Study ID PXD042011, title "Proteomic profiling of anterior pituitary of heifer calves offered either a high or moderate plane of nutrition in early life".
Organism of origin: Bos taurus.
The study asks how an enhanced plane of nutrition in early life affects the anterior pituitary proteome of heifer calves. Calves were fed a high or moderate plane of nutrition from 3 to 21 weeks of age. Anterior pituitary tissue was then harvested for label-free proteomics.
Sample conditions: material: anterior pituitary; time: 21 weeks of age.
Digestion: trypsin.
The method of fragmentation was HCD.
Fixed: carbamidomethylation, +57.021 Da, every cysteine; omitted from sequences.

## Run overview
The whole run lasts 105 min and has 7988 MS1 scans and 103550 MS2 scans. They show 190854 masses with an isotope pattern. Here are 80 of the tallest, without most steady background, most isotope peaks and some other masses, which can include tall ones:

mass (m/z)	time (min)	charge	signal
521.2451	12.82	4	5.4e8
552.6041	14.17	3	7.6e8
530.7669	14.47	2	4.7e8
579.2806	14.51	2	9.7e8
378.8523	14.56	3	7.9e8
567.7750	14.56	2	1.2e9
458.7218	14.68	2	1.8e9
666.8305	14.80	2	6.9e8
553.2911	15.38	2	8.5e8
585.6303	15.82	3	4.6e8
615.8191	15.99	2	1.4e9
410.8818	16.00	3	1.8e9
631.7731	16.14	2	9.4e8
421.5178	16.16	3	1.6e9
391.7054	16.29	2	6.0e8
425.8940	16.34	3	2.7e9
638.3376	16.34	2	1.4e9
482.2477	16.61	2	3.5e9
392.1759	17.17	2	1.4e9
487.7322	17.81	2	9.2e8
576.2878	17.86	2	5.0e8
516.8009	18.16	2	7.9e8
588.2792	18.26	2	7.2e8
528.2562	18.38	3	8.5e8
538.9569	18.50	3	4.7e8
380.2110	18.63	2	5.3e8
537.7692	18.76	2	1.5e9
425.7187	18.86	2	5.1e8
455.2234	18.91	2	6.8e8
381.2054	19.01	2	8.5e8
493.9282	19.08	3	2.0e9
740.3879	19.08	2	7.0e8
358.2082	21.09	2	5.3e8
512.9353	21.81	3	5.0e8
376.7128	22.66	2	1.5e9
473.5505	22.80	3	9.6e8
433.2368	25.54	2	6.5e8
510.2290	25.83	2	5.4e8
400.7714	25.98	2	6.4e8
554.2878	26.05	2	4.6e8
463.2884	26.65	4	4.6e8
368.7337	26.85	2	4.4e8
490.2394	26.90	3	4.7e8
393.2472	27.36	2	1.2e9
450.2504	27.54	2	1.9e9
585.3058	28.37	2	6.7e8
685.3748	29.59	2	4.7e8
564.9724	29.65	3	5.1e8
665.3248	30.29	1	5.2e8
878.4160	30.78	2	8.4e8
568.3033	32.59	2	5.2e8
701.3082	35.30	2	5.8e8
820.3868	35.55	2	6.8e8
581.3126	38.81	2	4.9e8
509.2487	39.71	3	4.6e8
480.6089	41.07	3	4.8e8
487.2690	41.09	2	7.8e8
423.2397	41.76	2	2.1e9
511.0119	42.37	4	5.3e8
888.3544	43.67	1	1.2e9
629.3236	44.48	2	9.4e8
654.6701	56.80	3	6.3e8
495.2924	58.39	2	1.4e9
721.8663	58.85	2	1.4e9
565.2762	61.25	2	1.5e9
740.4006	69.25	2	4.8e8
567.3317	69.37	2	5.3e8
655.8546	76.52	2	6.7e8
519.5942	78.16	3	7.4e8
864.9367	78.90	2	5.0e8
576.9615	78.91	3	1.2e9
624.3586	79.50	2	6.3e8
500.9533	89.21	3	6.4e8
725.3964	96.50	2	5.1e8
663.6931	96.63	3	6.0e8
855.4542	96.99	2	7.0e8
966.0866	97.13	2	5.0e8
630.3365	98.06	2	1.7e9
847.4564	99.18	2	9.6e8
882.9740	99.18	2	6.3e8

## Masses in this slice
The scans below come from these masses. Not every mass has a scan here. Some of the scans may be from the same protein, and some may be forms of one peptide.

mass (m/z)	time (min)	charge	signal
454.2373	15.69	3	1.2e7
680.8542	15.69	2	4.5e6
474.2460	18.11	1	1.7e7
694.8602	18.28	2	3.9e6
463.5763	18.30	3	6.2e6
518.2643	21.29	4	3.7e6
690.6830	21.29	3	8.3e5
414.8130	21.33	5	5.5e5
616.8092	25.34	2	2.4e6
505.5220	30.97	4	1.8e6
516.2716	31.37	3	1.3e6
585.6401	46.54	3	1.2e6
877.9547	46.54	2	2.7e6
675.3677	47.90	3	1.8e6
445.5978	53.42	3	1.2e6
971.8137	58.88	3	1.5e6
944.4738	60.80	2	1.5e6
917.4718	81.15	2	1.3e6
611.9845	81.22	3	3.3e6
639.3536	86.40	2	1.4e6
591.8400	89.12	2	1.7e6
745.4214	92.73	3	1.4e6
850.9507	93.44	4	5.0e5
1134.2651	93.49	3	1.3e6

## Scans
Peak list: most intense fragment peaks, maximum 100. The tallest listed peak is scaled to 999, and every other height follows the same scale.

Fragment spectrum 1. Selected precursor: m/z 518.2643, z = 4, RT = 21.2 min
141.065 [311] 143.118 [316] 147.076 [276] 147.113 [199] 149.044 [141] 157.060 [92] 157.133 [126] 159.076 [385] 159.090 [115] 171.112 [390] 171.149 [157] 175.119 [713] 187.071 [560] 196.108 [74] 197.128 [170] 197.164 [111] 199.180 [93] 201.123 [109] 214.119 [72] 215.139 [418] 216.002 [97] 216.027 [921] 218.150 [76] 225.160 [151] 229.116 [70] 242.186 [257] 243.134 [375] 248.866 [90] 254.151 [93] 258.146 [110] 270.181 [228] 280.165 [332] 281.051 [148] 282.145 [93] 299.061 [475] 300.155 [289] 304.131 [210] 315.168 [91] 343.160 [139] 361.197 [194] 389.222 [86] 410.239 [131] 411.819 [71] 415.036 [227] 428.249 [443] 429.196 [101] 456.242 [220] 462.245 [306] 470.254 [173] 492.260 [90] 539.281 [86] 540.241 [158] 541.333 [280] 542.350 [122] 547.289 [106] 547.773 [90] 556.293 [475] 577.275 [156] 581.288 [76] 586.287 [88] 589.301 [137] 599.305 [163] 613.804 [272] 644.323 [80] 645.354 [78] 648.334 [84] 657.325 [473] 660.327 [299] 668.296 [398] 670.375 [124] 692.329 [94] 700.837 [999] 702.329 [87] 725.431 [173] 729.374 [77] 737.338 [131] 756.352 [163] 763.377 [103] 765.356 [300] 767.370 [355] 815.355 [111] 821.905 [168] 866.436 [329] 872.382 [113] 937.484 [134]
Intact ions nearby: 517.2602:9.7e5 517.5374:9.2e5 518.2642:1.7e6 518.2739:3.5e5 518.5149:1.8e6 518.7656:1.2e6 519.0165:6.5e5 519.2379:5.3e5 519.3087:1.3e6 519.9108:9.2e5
Candidate: LKGELESSDQVREHTWR
Confidence in the match: high, 99%
Protein: Ribosome binding protein 1 (RRBP1, F1MDC1)
Labelled peaks: 175.119 [y1]; 361.197 [y2]; 462.245 [y3]; 599.305 [y4]; 300.155 [y4^2+]; 492.260 [y7^2+]; 556.293 [y8^2+]; 613.804 [y9^2+]; 657.325 [y10^2+]; 700.837 [y11^2+]; 765.356 [y12^2+]; 821.905 [y13^2+]; 242.186 [b2]; 428.249 [b4]; 541.333 [b5]; 670.375 [b6]; 581.288 [y4-18]; 866.436 [y6-18]; 547.289 [y8-18^2+]; 547.773 [y8-17^2+]; 692.329 [y11-17^2+]; 756.352 [y12-18^2+]; 225.160 [b2-17]; 410.239 [b4-18]; 315.168 [int(KGE)]; 343.160 [int(DQV)]; 429.196 [int(GELE)]; 159.090 [imm W]
Further peaks fit a co-eluting peptide: VAVVQYSDR (2+), giving 171.112 [b2]; 270.181 [b3]; 540.241 [y4]; 668.296 [y5]; 767.370 [y6]

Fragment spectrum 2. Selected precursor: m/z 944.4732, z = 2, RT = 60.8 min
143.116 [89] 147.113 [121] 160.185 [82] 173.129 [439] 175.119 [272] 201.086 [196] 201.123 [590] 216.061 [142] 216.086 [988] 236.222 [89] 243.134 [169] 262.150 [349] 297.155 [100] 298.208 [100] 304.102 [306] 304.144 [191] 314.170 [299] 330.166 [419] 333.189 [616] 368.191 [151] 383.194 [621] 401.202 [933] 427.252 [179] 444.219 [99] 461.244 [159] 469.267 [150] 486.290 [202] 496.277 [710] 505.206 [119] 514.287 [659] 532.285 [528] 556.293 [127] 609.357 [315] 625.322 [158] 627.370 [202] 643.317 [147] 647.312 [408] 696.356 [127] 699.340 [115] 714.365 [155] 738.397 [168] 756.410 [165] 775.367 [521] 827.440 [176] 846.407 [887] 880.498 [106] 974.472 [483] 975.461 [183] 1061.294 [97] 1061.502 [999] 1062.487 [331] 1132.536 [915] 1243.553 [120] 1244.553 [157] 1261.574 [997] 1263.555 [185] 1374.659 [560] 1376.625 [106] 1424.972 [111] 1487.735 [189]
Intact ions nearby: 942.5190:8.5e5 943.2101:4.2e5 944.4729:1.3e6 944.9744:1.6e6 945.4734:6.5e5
Candidate: SIEALLEASQAQDAQASR
Confidence in the match: high, 99%
Protein: Ribosome binding protein 1 (RRBP1, F1MDC1)
Labelled peaks: 175.119 [y1]; 262.150 [y2]; 333.189 [y3]; 461.244 [y4]; 532.285 [y5]; 647.312 [y6]; 775.367 [y7]; 846.407 [y8]; 974.472 [y9]; 1061.502 [y10]; 1132.536 [y11]; 1261.574 [y12]; 1374.659 [y13]; 1487.735 [y14]; 201.123 [b2]; 330.166 [b3]; 401.202 [b4]; 514.287 [b5]; 627.370 [b6]; 756.410 [b7]; 827.440 [b8]; 444.219 [y4-17]; 1243.553 [y12-18]; 1244.553 [y12-17]; 383.194 [b4-18]; 496.277 [b5-18]; 609.357 [b6-18]; 738.397 [b7-18]; 173.129 [a2]; 486.290 [a5]; 201.086 [int(EA)]; 243.134 [int(IE)]; 314.170 [int(IEA)]; 427.252 [int(IEAL)]

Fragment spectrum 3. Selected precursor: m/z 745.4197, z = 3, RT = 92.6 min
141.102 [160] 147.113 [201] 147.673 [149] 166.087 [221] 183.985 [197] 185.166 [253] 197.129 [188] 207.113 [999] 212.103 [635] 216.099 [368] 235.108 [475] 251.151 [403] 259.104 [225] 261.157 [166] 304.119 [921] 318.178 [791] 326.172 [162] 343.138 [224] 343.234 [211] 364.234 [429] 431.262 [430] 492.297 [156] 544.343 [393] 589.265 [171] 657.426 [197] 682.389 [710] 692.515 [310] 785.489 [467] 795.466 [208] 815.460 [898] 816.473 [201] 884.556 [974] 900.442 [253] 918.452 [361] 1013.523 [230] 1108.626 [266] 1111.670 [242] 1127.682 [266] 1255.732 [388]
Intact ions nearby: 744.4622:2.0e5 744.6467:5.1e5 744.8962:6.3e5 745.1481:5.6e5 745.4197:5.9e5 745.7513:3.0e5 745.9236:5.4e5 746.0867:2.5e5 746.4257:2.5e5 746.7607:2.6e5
Candidate: TNILNSEQIIVDVLPNQPVK
Confidence in the match: fairly high, 90%
Protein: Structural maintenance of chromosomes flexible hinge domain-containing protein 1 (SMCHD1, A0AAA9RTW0)
Labelled peaks: 147.113 [y1]; 343.234 [y3]; 682.389 [y6]; 795.466 [y7]; 1108.626 [y10]; 216.099 [b2]; 900.442 [b8]; 1013.523 [b9]

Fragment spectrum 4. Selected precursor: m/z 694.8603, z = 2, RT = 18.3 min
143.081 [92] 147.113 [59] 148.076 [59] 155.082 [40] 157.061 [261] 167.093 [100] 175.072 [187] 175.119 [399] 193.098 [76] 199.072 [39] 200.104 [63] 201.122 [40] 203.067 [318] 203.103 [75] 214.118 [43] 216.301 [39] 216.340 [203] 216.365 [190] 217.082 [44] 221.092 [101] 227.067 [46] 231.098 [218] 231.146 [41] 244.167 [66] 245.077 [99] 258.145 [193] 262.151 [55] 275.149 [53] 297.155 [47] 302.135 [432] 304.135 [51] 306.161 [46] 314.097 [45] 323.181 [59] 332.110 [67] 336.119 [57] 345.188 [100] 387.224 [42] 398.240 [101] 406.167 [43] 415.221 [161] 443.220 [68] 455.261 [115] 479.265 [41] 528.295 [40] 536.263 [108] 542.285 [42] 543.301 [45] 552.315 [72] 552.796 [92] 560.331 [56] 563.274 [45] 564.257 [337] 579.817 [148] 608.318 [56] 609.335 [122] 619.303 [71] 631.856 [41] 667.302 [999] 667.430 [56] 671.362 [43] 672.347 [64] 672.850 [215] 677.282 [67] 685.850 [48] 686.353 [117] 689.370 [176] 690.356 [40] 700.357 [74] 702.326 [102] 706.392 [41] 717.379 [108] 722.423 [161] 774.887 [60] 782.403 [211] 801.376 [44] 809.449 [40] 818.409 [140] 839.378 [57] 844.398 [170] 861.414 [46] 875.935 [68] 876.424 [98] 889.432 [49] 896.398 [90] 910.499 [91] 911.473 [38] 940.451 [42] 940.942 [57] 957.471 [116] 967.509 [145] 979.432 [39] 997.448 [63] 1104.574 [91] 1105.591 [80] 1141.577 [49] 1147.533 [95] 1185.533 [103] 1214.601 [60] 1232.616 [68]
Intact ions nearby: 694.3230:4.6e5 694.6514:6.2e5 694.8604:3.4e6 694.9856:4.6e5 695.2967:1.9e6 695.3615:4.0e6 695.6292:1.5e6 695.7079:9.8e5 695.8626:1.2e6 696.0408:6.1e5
Candidate: TEALLGDEQTRR
Confidence in the match: high, 99%
Protein: Ribosome binding protein 1 (RRBP1, F1MDC1)
Labelled peaks: 175.119 [y1]; 560.331 [y4]; 689.370 [y5]; 861.414 [y7]; 579.817 [y10^2+]; 231.098 [b2]; 302.135 [b3]; 415.221 [b4]; 528.295 [b5]; 700.357 [b7]; 957.471 [b9]; 1214.601 [b11]; 543.301 [y4-17]; 671.362 [y5-18]; 672.347 [y5-17]; 844.398 [y7-17]; 1141.577 [y10-17]; 203.103 [a2]; 387.224 [a4]; 685.850 [precursor-18^2+]; 686.353 [precursor-17^2+]
Further peaks fit a co-eluting peptide: SDEDSDGDRPQASPGLGPGPK (3+), giving 147.113 [y1]; 203.067 [b2]; 244.167 [y2]; 332.110 [b3]; 398.240 [y4]; 455.261 [y5]; 722.423 [y8]; 809.449 [y9]

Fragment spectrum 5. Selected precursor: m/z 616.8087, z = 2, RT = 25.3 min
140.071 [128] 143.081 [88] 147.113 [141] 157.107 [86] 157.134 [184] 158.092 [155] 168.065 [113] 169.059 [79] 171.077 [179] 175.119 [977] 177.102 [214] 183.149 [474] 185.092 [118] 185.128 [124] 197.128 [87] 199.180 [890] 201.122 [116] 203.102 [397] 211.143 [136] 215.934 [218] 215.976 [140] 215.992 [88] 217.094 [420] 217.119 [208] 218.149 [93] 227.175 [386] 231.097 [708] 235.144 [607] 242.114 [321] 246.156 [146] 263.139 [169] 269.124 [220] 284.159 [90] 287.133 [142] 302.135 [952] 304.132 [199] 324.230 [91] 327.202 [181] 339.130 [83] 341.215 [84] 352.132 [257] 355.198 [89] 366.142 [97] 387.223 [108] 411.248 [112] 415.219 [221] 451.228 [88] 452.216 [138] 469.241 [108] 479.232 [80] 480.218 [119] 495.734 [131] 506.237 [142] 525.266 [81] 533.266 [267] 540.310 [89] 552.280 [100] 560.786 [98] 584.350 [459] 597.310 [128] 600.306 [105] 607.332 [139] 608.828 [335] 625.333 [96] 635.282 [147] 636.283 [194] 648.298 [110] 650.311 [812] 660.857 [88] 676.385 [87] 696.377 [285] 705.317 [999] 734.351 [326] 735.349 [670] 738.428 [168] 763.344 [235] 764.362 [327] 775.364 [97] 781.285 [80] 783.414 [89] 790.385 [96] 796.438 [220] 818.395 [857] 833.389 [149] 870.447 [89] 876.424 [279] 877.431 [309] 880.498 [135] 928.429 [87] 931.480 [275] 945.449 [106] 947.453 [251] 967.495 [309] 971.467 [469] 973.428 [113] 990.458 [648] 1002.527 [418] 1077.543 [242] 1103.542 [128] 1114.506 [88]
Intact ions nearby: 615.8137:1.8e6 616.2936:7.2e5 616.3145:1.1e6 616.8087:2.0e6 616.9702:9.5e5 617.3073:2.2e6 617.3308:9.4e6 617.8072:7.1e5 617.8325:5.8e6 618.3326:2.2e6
Compared with scan 4, this peptide measures about 156.10 Da lighter. Recurring here: scan 4's b2, b3, b4 and y1. Moved by the same mass: that scan's y5 to 533.266 (y4 here), y7 to 705.317 (y6 here).
Candidate: TEALLGDEQTR
Confidence in the match: high, 99%
Protein: Ribosome binding protein 1 (RRBP1, F1MDC1)
Labelled peaks: 175.119 [y1]; 533.266 [y4]; 648.298 [y5]; 705.317 [y6]; 818.395 [y7]; 931.480 [y8]; 1002.527 [y9]; 231.097 [b2]; 302.135 [b3]; 415.219 [b4]; 157.107 [y1-18]; 158.092 [y1-17]; 203.102 [a2]; 387.223 [a4]

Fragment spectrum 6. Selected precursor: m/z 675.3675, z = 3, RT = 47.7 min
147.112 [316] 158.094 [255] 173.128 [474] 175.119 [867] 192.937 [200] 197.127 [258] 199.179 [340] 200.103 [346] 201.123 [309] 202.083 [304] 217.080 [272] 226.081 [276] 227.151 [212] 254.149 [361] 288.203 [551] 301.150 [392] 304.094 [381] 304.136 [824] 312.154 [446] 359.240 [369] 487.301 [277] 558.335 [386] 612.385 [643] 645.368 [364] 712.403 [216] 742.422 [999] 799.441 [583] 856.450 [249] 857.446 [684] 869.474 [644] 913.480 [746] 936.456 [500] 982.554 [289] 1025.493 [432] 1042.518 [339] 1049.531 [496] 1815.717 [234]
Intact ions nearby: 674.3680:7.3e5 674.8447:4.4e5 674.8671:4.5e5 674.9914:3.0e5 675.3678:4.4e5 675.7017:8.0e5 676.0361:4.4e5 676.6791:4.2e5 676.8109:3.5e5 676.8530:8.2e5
Candidate: IRTLQEQLENGPSAQLAR
Confidence in the match: high, 99%
Protein: Ribosome binding protein 1 (RRBP1, F1MDC1)
Labelled peaks: 175.119 [y1]; 359.240 [y3]; 487.301 [y4]; 558.335 [y5]; 645.368 [y6]; 742.422 [y7]; 799.441 [y8]; 913.480 [y9]; 1042.518 [y10]; 612.385 [b5]; 869.474 [b7]; 982.554 [b8]; 158.094 [y1-17]; 1025.493 [y10-17]; 200.103 [int(AQ)]

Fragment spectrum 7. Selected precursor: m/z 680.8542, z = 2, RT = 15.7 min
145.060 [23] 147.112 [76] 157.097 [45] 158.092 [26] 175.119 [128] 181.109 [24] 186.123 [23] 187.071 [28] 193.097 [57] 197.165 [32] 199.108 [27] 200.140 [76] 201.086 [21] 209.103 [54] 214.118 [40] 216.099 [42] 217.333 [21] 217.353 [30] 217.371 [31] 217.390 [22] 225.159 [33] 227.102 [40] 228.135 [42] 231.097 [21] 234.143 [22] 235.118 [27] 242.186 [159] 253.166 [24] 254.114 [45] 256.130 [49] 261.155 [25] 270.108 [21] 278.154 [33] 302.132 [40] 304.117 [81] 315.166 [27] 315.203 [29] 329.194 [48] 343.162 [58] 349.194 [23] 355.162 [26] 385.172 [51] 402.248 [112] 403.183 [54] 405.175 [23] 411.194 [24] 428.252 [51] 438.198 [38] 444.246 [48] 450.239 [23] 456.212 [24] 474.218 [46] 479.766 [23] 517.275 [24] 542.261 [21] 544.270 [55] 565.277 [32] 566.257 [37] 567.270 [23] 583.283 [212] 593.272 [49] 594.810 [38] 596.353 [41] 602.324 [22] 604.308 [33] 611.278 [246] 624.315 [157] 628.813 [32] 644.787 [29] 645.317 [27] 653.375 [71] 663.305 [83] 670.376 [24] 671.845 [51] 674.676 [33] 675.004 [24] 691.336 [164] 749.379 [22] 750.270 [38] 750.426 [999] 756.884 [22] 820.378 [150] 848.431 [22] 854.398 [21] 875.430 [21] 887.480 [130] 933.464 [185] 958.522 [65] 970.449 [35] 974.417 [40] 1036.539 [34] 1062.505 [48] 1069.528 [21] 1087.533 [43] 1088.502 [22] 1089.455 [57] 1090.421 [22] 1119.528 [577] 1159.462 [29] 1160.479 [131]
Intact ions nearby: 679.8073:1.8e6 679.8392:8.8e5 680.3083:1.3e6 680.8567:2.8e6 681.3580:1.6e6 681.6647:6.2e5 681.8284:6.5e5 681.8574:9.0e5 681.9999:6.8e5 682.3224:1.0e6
Against scan 1, this peptide measures about 709.33 Da lighter. Recurring here: that scan's b2, b4, b6 and y1.
Candidate: LKGELESSDQVR
Confidence in the match: high, 99%
Protein: Ribosome binding protein 1 (RRBP1, F1MDC1)
Labelled peaks: 175.119 [y1]; 402.248 [y3]; 517.275 [y4]; 604.308 [y5]; 691.336 [y6]; 820.378 [y7]; 933.464 [y8]; 1062.505 [y9]; 1119.528 [y10]; 624.315 [y11^2+]; 242.186 [b2]; 428.252 [b4]; 670.376 [b6]; 1087.533 [b10]; 544.270 [b10^2+]; 158.092 [y1-17]; 225.159 [b2-17]; 1069.528 [b10-18]; 671.845 [precursor-18^2+]; 315.166 [int(KGE)]; 343.162 [int(DQV)]

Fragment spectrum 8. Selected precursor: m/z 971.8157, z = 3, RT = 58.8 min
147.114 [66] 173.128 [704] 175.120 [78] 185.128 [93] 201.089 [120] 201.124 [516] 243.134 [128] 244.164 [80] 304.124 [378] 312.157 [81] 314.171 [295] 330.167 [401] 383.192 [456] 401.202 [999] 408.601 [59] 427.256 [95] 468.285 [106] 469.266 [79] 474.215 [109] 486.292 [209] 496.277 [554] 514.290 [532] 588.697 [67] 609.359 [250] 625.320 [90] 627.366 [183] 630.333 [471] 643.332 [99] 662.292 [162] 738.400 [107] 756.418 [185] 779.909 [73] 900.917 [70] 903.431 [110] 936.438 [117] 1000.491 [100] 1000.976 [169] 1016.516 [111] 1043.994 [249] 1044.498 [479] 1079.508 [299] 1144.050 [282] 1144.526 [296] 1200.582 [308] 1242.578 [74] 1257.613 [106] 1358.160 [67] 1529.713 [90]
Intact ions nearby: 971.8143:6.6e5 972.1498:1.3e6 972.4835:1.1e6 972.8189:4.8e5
Relative to scan 2, this peptide measures about 1025.49 Da heavier. Recurring here: that scan's b2, b3, b4, b5, b6, b7 and y1.
Candidate: SIEALLEASQAQDAQASRVEADQQQAR
Confidence in the match: high, 99%
Protein: Ribosome binding protein 1 (RRBP1, F1MDC1)
Labelled peaks: 175.120 [y1]; 630.333 [y5]; 1044.498 [y9]; 900.917 [y16^2+]; 936.438 [y17^2+]; 1000.491 [y18^2+]; 1043.994 [y19^2+]; 1079.508 [y20^2+]; 1144.050 [y21^2+]; 1200.582 [y22^2+]; 201.124 [b2]; 330.167 [b3]; 401.202 [b4]; 514.290 [b5]; 627.366 [b6]; 756.418 [b7]; 312.157 [b3-18]; 383.192 [b4-18]; 496.277 [b5-18]; 609.359 [b6-18]; 738.400 [b7-18]; 173.128 [a2]; 486.292 [a5]; 185.128 [int(AL)]; 201.089 [int(EA)]; 243.134 [int(IE)]; 314.171 [int(IEA)]; 427.256 [int(IEAL)]

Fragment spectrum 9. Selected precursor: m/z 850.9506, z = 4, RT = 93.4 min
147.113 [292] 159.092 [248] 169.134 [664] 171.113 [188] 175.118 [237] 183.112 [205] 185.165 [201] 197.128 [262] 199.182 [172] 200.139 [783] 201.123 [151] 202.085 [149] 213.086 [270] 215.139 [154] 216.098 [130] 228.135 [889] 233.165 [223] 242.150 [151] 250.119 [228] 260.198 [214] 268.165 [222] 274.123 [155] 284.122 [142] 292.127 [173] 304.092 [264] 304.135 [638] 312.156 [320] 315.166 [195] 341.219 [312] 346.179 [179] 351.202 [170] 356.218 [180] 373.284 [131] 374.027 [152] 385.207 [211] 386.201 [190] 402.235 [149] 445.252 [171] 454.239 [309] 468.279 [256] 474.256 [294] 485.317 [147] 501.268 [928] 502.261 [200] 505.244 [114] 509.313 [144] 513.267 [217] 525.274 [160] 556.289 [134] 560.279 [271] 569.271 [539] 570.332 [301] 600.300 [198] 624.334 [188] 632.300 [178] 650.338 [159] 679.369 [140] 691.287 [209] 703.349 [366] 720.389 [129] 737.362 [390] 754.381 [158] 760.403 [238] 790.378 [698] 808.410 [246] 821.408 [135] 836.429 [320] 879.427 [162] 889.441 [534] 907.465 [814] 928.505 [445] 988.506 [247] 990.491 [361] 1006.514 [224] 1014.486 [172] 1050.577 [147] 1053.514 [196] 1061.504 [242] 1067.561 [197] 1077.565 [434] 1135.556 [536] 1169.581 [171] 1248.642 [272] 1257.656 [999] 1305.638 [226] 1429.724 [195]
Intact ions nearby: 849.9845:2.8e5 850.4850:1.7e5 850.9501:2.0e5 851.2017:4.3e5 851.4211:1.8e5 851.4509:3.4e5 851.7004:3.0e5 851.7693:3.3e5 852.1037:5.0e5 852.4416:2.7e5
Candidate: DPVWAPAVAVAPTSVQSPVVTAPVATVSAMPQEK
Confidence in the match: fairly high, 90%
Protein: Ribosome binding protein 1 (RRBP1, F1MDC1)
Labelled peaks: 147.113 [y1]; 501.268 [y4]; 632.300 [y5]; 703.349 [y6]; 790.378 [y7]; 889.441 [y8]; 990.491 [y9]; 1257.656 [y12]; 1429.724 [y14]; 213.086 [b2]; 312.156 [b3]; 569.271 [b5]; 737.362 [b7]; 836.429 [b8]; 907.465 [b9]; 1077.565 [b11]; 386.201 [y3-18]; 988.506 [b10-18]; 242.150 [int(AVA)]; 268.165 [int(PAV)]; 315.166 [int(SVQ)]; 341.219 [int(AVAV)]; 385.207 [int(PTSV)]; 468.279 [int(PVVTA)]; 513.267 [int(PTSVQ)]; 600.300 [int(PTSVQS)]; 159.092 [imm W]

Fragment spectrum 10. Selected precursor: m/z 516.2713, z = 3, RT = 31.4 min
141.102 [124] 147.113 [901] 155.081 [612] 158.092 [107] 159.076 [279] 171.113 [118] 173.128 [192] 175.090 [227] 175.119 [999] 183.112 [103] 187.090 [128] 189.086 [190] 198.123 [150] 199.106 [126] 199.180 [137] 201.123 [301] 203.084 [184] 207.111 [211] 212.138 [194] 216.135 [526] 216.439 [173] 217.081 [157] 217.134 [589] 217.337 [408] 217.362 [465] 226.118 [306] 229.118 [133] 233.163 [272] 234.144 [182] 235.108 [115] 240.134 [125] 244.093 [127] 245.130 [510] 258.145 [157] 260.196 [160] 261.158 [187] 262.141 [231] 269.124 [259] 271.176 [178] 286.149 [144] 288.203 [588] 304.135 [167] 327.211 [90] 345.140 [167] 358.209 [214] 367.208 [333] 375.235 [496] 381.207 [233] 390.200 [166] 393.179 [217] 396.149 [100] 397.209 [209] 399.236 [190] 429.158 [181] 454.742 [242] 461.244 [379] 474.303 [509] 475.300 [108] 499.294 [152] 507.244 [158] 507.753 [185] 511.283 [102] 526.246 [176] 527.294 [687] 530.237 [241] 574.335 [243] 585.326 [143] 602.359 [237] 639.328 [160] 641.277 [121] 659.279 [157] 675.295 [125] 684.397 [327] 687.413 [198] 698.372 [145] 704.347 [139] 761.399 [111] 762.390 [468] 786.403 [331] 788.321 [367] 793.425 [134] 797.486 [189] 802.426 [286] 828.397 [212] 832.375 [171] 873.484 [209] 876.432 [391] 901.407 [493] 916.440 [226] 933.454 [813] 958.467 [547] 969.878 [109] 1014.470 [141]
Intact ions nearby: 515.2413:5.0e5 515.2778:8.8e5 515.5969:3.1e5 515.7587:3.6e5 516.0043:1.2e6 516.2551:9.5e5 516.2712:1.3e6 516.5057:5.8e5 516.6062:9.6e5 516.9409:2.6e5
Candidate: REIQPHFLEYSK
Confidence in the match: high, 99%
Protein: DR-beta chain (Q30263)
Labelled peaks: 147.113 [y1]; 234.144 [y2]; 397.209 [y3]; 199.106 [y3^2+]; 526.246 [y4]; 639.328 [y5]; 786.403 [y6]; 286.149 [b2]; 399.236 [b3]; 527.294 [b4]; 761.399 [b6]; 381.207 [b6^2+]; 454.742 [b7^2+]; 511.283 [b8^2+]; 216.135 [y2-18]; 269.124 [b2-17]

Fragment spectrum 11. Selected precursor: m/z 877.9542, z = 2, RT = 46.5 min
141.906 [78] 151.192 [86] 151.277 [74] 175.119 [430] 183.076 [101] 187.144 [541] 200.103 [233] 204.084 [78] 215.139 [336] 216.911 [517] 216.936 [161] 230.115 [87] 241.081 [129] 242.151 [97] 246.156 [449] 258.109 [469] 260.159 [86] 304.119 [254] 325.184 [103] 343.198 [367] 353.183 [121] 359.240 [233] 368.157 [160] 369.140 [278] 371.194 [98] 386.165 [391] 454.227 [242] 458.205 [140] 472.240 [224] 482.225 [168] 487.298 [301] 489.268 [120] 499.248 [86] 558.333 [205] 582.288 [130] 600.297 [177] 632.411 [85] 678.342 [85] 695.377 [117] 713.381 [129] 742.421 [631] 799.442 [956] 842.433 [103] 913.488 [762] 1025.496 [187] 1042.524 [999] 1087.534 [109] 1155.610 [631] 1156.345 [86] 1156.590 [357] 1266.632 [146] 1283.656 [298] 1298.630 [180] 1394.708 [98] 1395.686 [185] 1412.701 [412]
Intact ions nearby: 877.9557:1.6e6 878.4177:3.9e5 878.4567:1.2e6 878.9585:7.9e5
Against scan 6, the neutral mass is about 269.19 Da lighter. The peaks in common include that scan's y1, y3, y4, y5, y7, y8, y9 and y10. Shifted by that mass: scan 6's b5 to 343.198 (b3 here), b7 to 600.297 (b5 here), b8 to 713.381 (b6 here).
Candidate: TLQEQLENGPSAQLAR
Confidence in the match: high, 99%
Protein: Ribosome binding protein 1 (RRBP1, F1MDC1)
Labelled peaks: 175.119 [y1]; 246.156 [y2]; 359.240 [y3]; 487.298 [y4]; 558.333 [y5]; 742.421 [y7]; 799.442 [y8]; 913.488 [y9]; 1042.524 [y10]; 1155.610 [y11]; 1283.656 [y12]; 1412.701 [y13]; 215.139 [b2]; 343.198 [b3]; 472.240 [b4]; 600.297 [b5]; 713.381 [b6]; 842.433 [b7]; 1025.496 [y10-17]; 1266.632 [y12-17]; 1394.708 [y13-18]; 1395.686 [y13-17]; 325.184 [b3-18]; 454.227 [b4-18]; 582.288 [b5-18]; 695.377 [b6-18]; 187.144 [a2]; 200.103 [int(AQ)]; 230.115 [int(QE-28)]; 242.151 [int(LQ)]; 258.109 [int(QE)]; 353.183 [int(LQE-18)]; 368.157 [int(QEQ-18)]; 371.194 [int(LQE)]; 386.165 [int(QEQ)]; 499.248 [int(LQEQ)]

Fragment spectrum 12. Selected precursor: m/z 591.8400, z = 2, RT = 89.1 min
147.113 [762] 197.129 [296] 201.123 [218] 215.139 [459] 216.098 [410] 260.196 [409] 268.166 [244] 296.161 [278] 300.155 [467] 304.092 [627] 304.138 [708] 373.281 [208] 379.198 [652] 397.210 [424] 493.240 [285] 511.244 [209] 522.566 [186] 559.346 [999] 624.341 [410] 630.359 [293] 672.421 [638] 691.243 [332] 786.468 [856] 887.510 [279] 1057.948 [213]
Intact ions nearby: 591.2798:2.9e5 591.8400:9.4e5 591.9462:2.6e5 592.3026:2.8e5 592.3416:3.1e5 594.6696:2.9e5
Candidate: (pyro)-QALTNIGEILK
Confidence in the match: high, 99%
Protein: 2-iminobutanoate/2-iminopropanoate deaminase (RIDA, Q3T114)
Labelled peaks: 147.113 [y1]; 260.196 [y2]; 373.281 [y3]; 559.346 [y5]; 672.421 [y6]; 786.468 [y7]; 887.510 [y8]; 296.161 [b3]; 397.210 [b4]; 511.244 [b5]; 624.341 [b6]; 379.198 [b4-18]; 493.240 [b5-18]; 268.166 [a3]; 197.129 [int(LT-18)]; 215.139 [int(LT)]; 216.098 [int(TN)]; 300.155 [int(IGE)]

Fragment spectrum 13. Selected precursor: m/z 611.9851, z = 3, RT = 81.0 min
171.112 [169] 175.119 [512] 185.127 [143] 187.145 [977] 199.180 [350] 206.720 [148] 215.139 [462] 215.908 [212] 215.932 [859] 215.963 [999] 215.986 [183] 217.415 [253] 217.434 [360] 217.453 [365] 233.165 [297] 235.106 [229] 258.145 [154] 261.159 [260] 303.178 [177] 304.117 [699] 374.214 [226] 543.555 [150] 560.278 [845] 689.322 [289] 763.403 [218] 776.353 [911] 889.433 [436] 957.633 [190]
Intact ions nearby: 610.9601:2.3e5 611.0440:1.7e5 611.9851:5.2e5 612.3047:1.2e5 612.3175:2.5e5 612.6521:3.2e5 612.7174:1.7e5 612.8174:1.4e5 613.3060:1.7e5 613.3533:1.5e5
Candidate: TLVSAVGSMVLSEGEAQR
Confidence in the match: fairly high, 90%
Protein: Ribosome binding protein 1 (RRBP1, F1MDC1)
Labelled peaks: 175.119 [y1]; 303.178 [y2]; 374.214 [y3]; 560.278 [y5]; 689.322 [y6]; 776.353 [y7]; 889.433 [y8]; 215.139 [b2]; 187.145 [a2]; 171.112 [int(AV)]; 258.145 [int(VSA)]

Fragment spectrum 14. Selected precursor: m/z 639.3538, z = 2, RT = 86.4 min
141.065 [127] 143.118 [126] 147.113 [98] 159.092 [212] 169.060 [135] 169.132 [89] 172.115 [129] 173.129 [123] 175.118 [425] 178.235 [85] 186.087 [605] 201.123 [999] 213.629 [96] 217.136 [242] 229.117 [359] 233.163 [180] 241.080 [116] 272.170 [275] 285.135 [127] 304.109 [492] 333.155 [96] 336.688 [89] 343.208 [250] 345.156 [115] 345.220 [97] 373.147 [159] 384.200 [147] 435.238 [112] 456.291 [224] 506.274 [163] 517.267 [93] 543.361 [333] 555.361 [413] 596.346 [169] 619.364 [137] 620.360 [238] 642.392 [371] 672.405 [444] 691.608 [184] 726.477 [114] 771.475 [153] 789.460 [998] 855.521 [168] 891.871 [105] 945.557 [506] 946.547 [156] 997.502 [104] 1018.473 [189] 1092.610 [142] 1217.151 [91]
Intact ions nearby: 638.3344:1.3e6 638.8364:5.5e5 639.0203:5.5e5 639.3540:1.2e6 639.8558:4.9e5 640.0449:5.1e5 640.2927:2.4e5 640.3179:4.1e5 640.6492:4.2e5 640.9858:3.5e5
Candidate: ANFGVFSVLAPR
Confidence in the match: high, 99%
Protein: Structural maintenance of chromosomes flexible hinge domain-containing protein 1 (SMCHD1, A0AAA9RTW0)
Labelled peaks: 175.118 [y1]; 272.170 [y2]; 343.208 [y3]; 456.291 [y4]; 555.361 [y5]; 642.392 [y6]; 789.460 [y7]; 945.557 [y9]; 1092.610 [y10]; 186.087 [b2]; 333.155 [b3]; 169.060 [b2-17]; 373.147 [b4-17]
Further peaks fit a co-eluting peptide: FHVLVASQDFVEGVLVR (3+), giving 285.135 [b2]; 384.200 [b3]; 543.361 [y5]; 672.405 [y6]; 771.475 [y7]; 997.502 [b9]

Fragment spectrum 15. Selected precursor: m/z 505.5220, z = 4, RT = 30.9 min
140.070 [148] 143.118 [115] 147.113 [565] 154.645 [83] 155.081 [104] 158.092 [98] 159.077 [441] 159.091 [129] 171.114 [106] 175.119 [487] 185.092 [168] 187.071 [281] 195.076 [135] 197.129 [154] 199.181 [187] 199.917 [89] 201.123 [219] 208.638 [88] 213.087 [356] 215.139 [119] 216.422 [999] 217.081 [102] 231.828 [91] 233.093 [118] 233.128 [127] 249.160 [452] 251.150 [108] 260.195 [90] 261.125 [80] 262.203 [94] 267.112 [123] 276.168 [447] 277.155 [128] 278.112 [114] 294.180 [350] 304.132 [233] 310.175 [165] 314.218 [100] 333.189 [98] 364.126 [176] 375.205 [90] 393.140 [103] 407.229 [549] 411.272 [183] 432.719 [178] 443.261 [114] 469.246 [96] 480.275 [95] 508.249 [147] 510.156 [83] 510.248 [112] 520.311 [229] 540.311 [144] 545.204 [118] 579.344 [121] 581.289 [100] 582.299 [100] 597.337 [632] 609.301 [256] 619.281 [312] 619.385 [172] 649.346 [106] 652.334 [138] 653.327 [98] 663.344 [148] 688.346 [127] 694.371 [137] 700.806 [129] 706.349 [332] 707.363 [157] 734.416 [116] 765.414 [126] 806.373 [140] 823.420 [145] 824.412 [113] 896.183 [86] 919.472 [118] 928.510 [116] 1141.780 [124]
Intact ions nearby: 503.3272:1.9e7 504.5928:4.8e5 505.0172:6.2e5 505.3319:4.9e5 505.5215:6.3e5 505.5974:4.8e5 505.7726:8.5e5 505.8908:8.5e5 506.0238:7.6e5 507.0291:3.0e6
Candidate: KKGEPGPPDANGTLHLPYK
Confidence in the match: high, 99%
Protein: Ribosome binding protein 1 (RRBP1, F1MDC1)
Labelled peaks: 147.113 [y1]; 310.175 [y2]; 407.229 [y3]; 520.311 [y4]; 663.344 [y12^2+]; 314.218 [b3]; 443.261 [b4]; 540.311 [b5]; 597.337 [b6]

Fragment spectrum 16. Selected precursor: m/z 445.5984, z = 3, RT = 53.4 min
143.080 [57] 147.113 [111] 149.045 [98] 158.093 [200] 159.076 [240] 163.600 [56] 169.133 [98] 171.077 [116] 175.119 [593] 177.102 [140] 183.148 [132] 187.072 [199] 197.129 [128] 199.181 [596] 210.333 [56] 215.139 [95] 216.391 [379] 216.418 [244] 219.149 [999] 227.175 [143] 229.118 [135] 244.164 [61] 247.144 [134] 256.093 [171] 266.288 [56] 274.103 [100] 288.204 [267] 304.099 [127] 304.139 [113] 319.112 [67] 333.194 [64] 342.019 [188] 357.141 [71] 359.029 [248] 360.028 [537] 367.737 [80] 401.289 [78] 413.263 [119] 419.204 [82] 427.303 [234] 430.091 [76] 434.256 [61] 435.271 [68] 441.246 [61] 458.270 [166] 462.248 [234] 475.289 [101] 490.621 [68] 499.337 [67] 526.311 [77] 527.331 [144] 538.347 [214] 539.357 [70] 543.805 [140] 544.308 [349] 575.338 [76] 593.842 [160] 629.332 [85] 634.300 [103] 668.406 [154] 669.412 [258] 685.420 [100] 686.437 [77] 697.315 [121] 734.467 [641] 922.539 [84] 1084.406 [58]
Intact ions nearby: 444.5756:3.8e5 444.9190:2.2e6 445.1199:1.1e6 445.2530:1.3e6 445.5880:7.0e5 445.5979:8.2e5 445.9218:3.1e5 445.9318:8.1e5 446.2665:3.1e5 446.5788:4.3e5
Candidate: LLDASTPVHILR
Confidence in the match: high, 99%
Protein: DDB1- and CUL4-associated factor 16 (DCAF16, Q2HJA2)
Labelled peaks: 175.119 [y1]; 288.204 [y2]; 401.289 [y3]; 538.347 [y4]; 734.467 [y6]; 367.737 [y6^2+]; 922.539 [y8]; 227.175 [b2]; 158.093 [y1-17]; 199.181 [a2]; 256.093 [int(DAS-18)]; 274.103 [int(DAS)]

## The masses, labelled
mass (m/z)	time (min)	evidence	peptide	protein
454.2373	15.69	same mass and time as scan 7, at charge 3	LKGELESSDQVR	RRBP1
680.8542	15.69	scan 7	LKGELESSDQVR	RRBP1
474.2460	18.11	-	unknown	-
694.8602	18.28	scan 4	TEALLGDEQTRR	RRBP1
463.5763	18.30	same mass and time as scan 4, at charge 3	TEALLGDEQTRR	RRBP1
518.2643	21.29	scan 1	LKGELESSDQVREHTWR	RRBP1
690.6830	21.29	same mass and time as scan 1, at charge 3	LKGELESSDQVREHTWR	RRBP1
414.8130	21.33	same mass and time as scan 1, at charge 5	LKGELESSDQVREHTWR	RRBP1
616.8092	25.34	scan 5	TEALLGDEQTR	RRBP1
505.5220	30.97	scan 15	KKGEPGPPDANGTLHLPYK	RRBP1
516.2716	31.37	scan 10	REIQPHFLEYSK	DR-beta chain (Q30263)
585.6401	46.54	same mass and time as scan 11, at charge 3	TLQEQLENGPSAQLAR	RRBP1
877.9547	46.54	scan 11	TLQEQLENGPSAQLAR	RRBP1
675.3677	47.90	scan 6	IRTLQEQLENGPSAQLAR	RRBP1
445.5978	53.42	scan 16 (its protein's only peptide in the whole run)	LLDASTPVHILR	DCAF16 (rests on one peptide)
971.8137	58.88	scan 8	SIEALLEASQAQDAQASRVEADQQQAR	RRBP1
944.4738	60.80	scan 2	SIEALLEASQAQDAQASR	RRBP1
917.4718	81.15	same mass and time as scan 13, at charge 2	TLVSAVGSMVLSEGEAQR	RRBP1
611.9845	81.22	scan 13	TLVSAVGSMVLSEGEAQR	RRBP1
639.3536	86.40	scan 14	ANFGVFSVLAPR	SMCHD1
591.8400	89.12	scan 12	(pyro)-QALTNIGEILK	RIDA
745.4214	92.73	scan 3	TNILNSEQIIVDVLPNQPVK	SMCHD1
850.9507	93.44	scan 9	DPVWAPAVAVAPTSVQSPVVTAPVATVSAMPQEK	RRBP1
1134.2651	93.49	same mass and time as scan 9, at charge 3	DPVWAPAVAVAPTSVQSPVVTAPVATVSAMPQEK	RRBP1

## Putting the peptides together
- Scans 1, 2, 4, 5, 6, 7, 8, 9, 11, 13 and 15: 11 peptides of Ribosome binding protein 1 (RRBP1, F1MDC1). These scans cover residues 98-131, 785-821, 932-949, 1111-1137, 1333-1349 and 1439-1450 of its 1551 residues.
- Scans 3 and 14: 2 peptides of Structural maintenance of chromosomes flexible hinge domain-containing protein 1 (SMCHD1, A0AAA9RTW0). These scans cover residues 1322-1333 and 1468-1487 of its 2007 residues.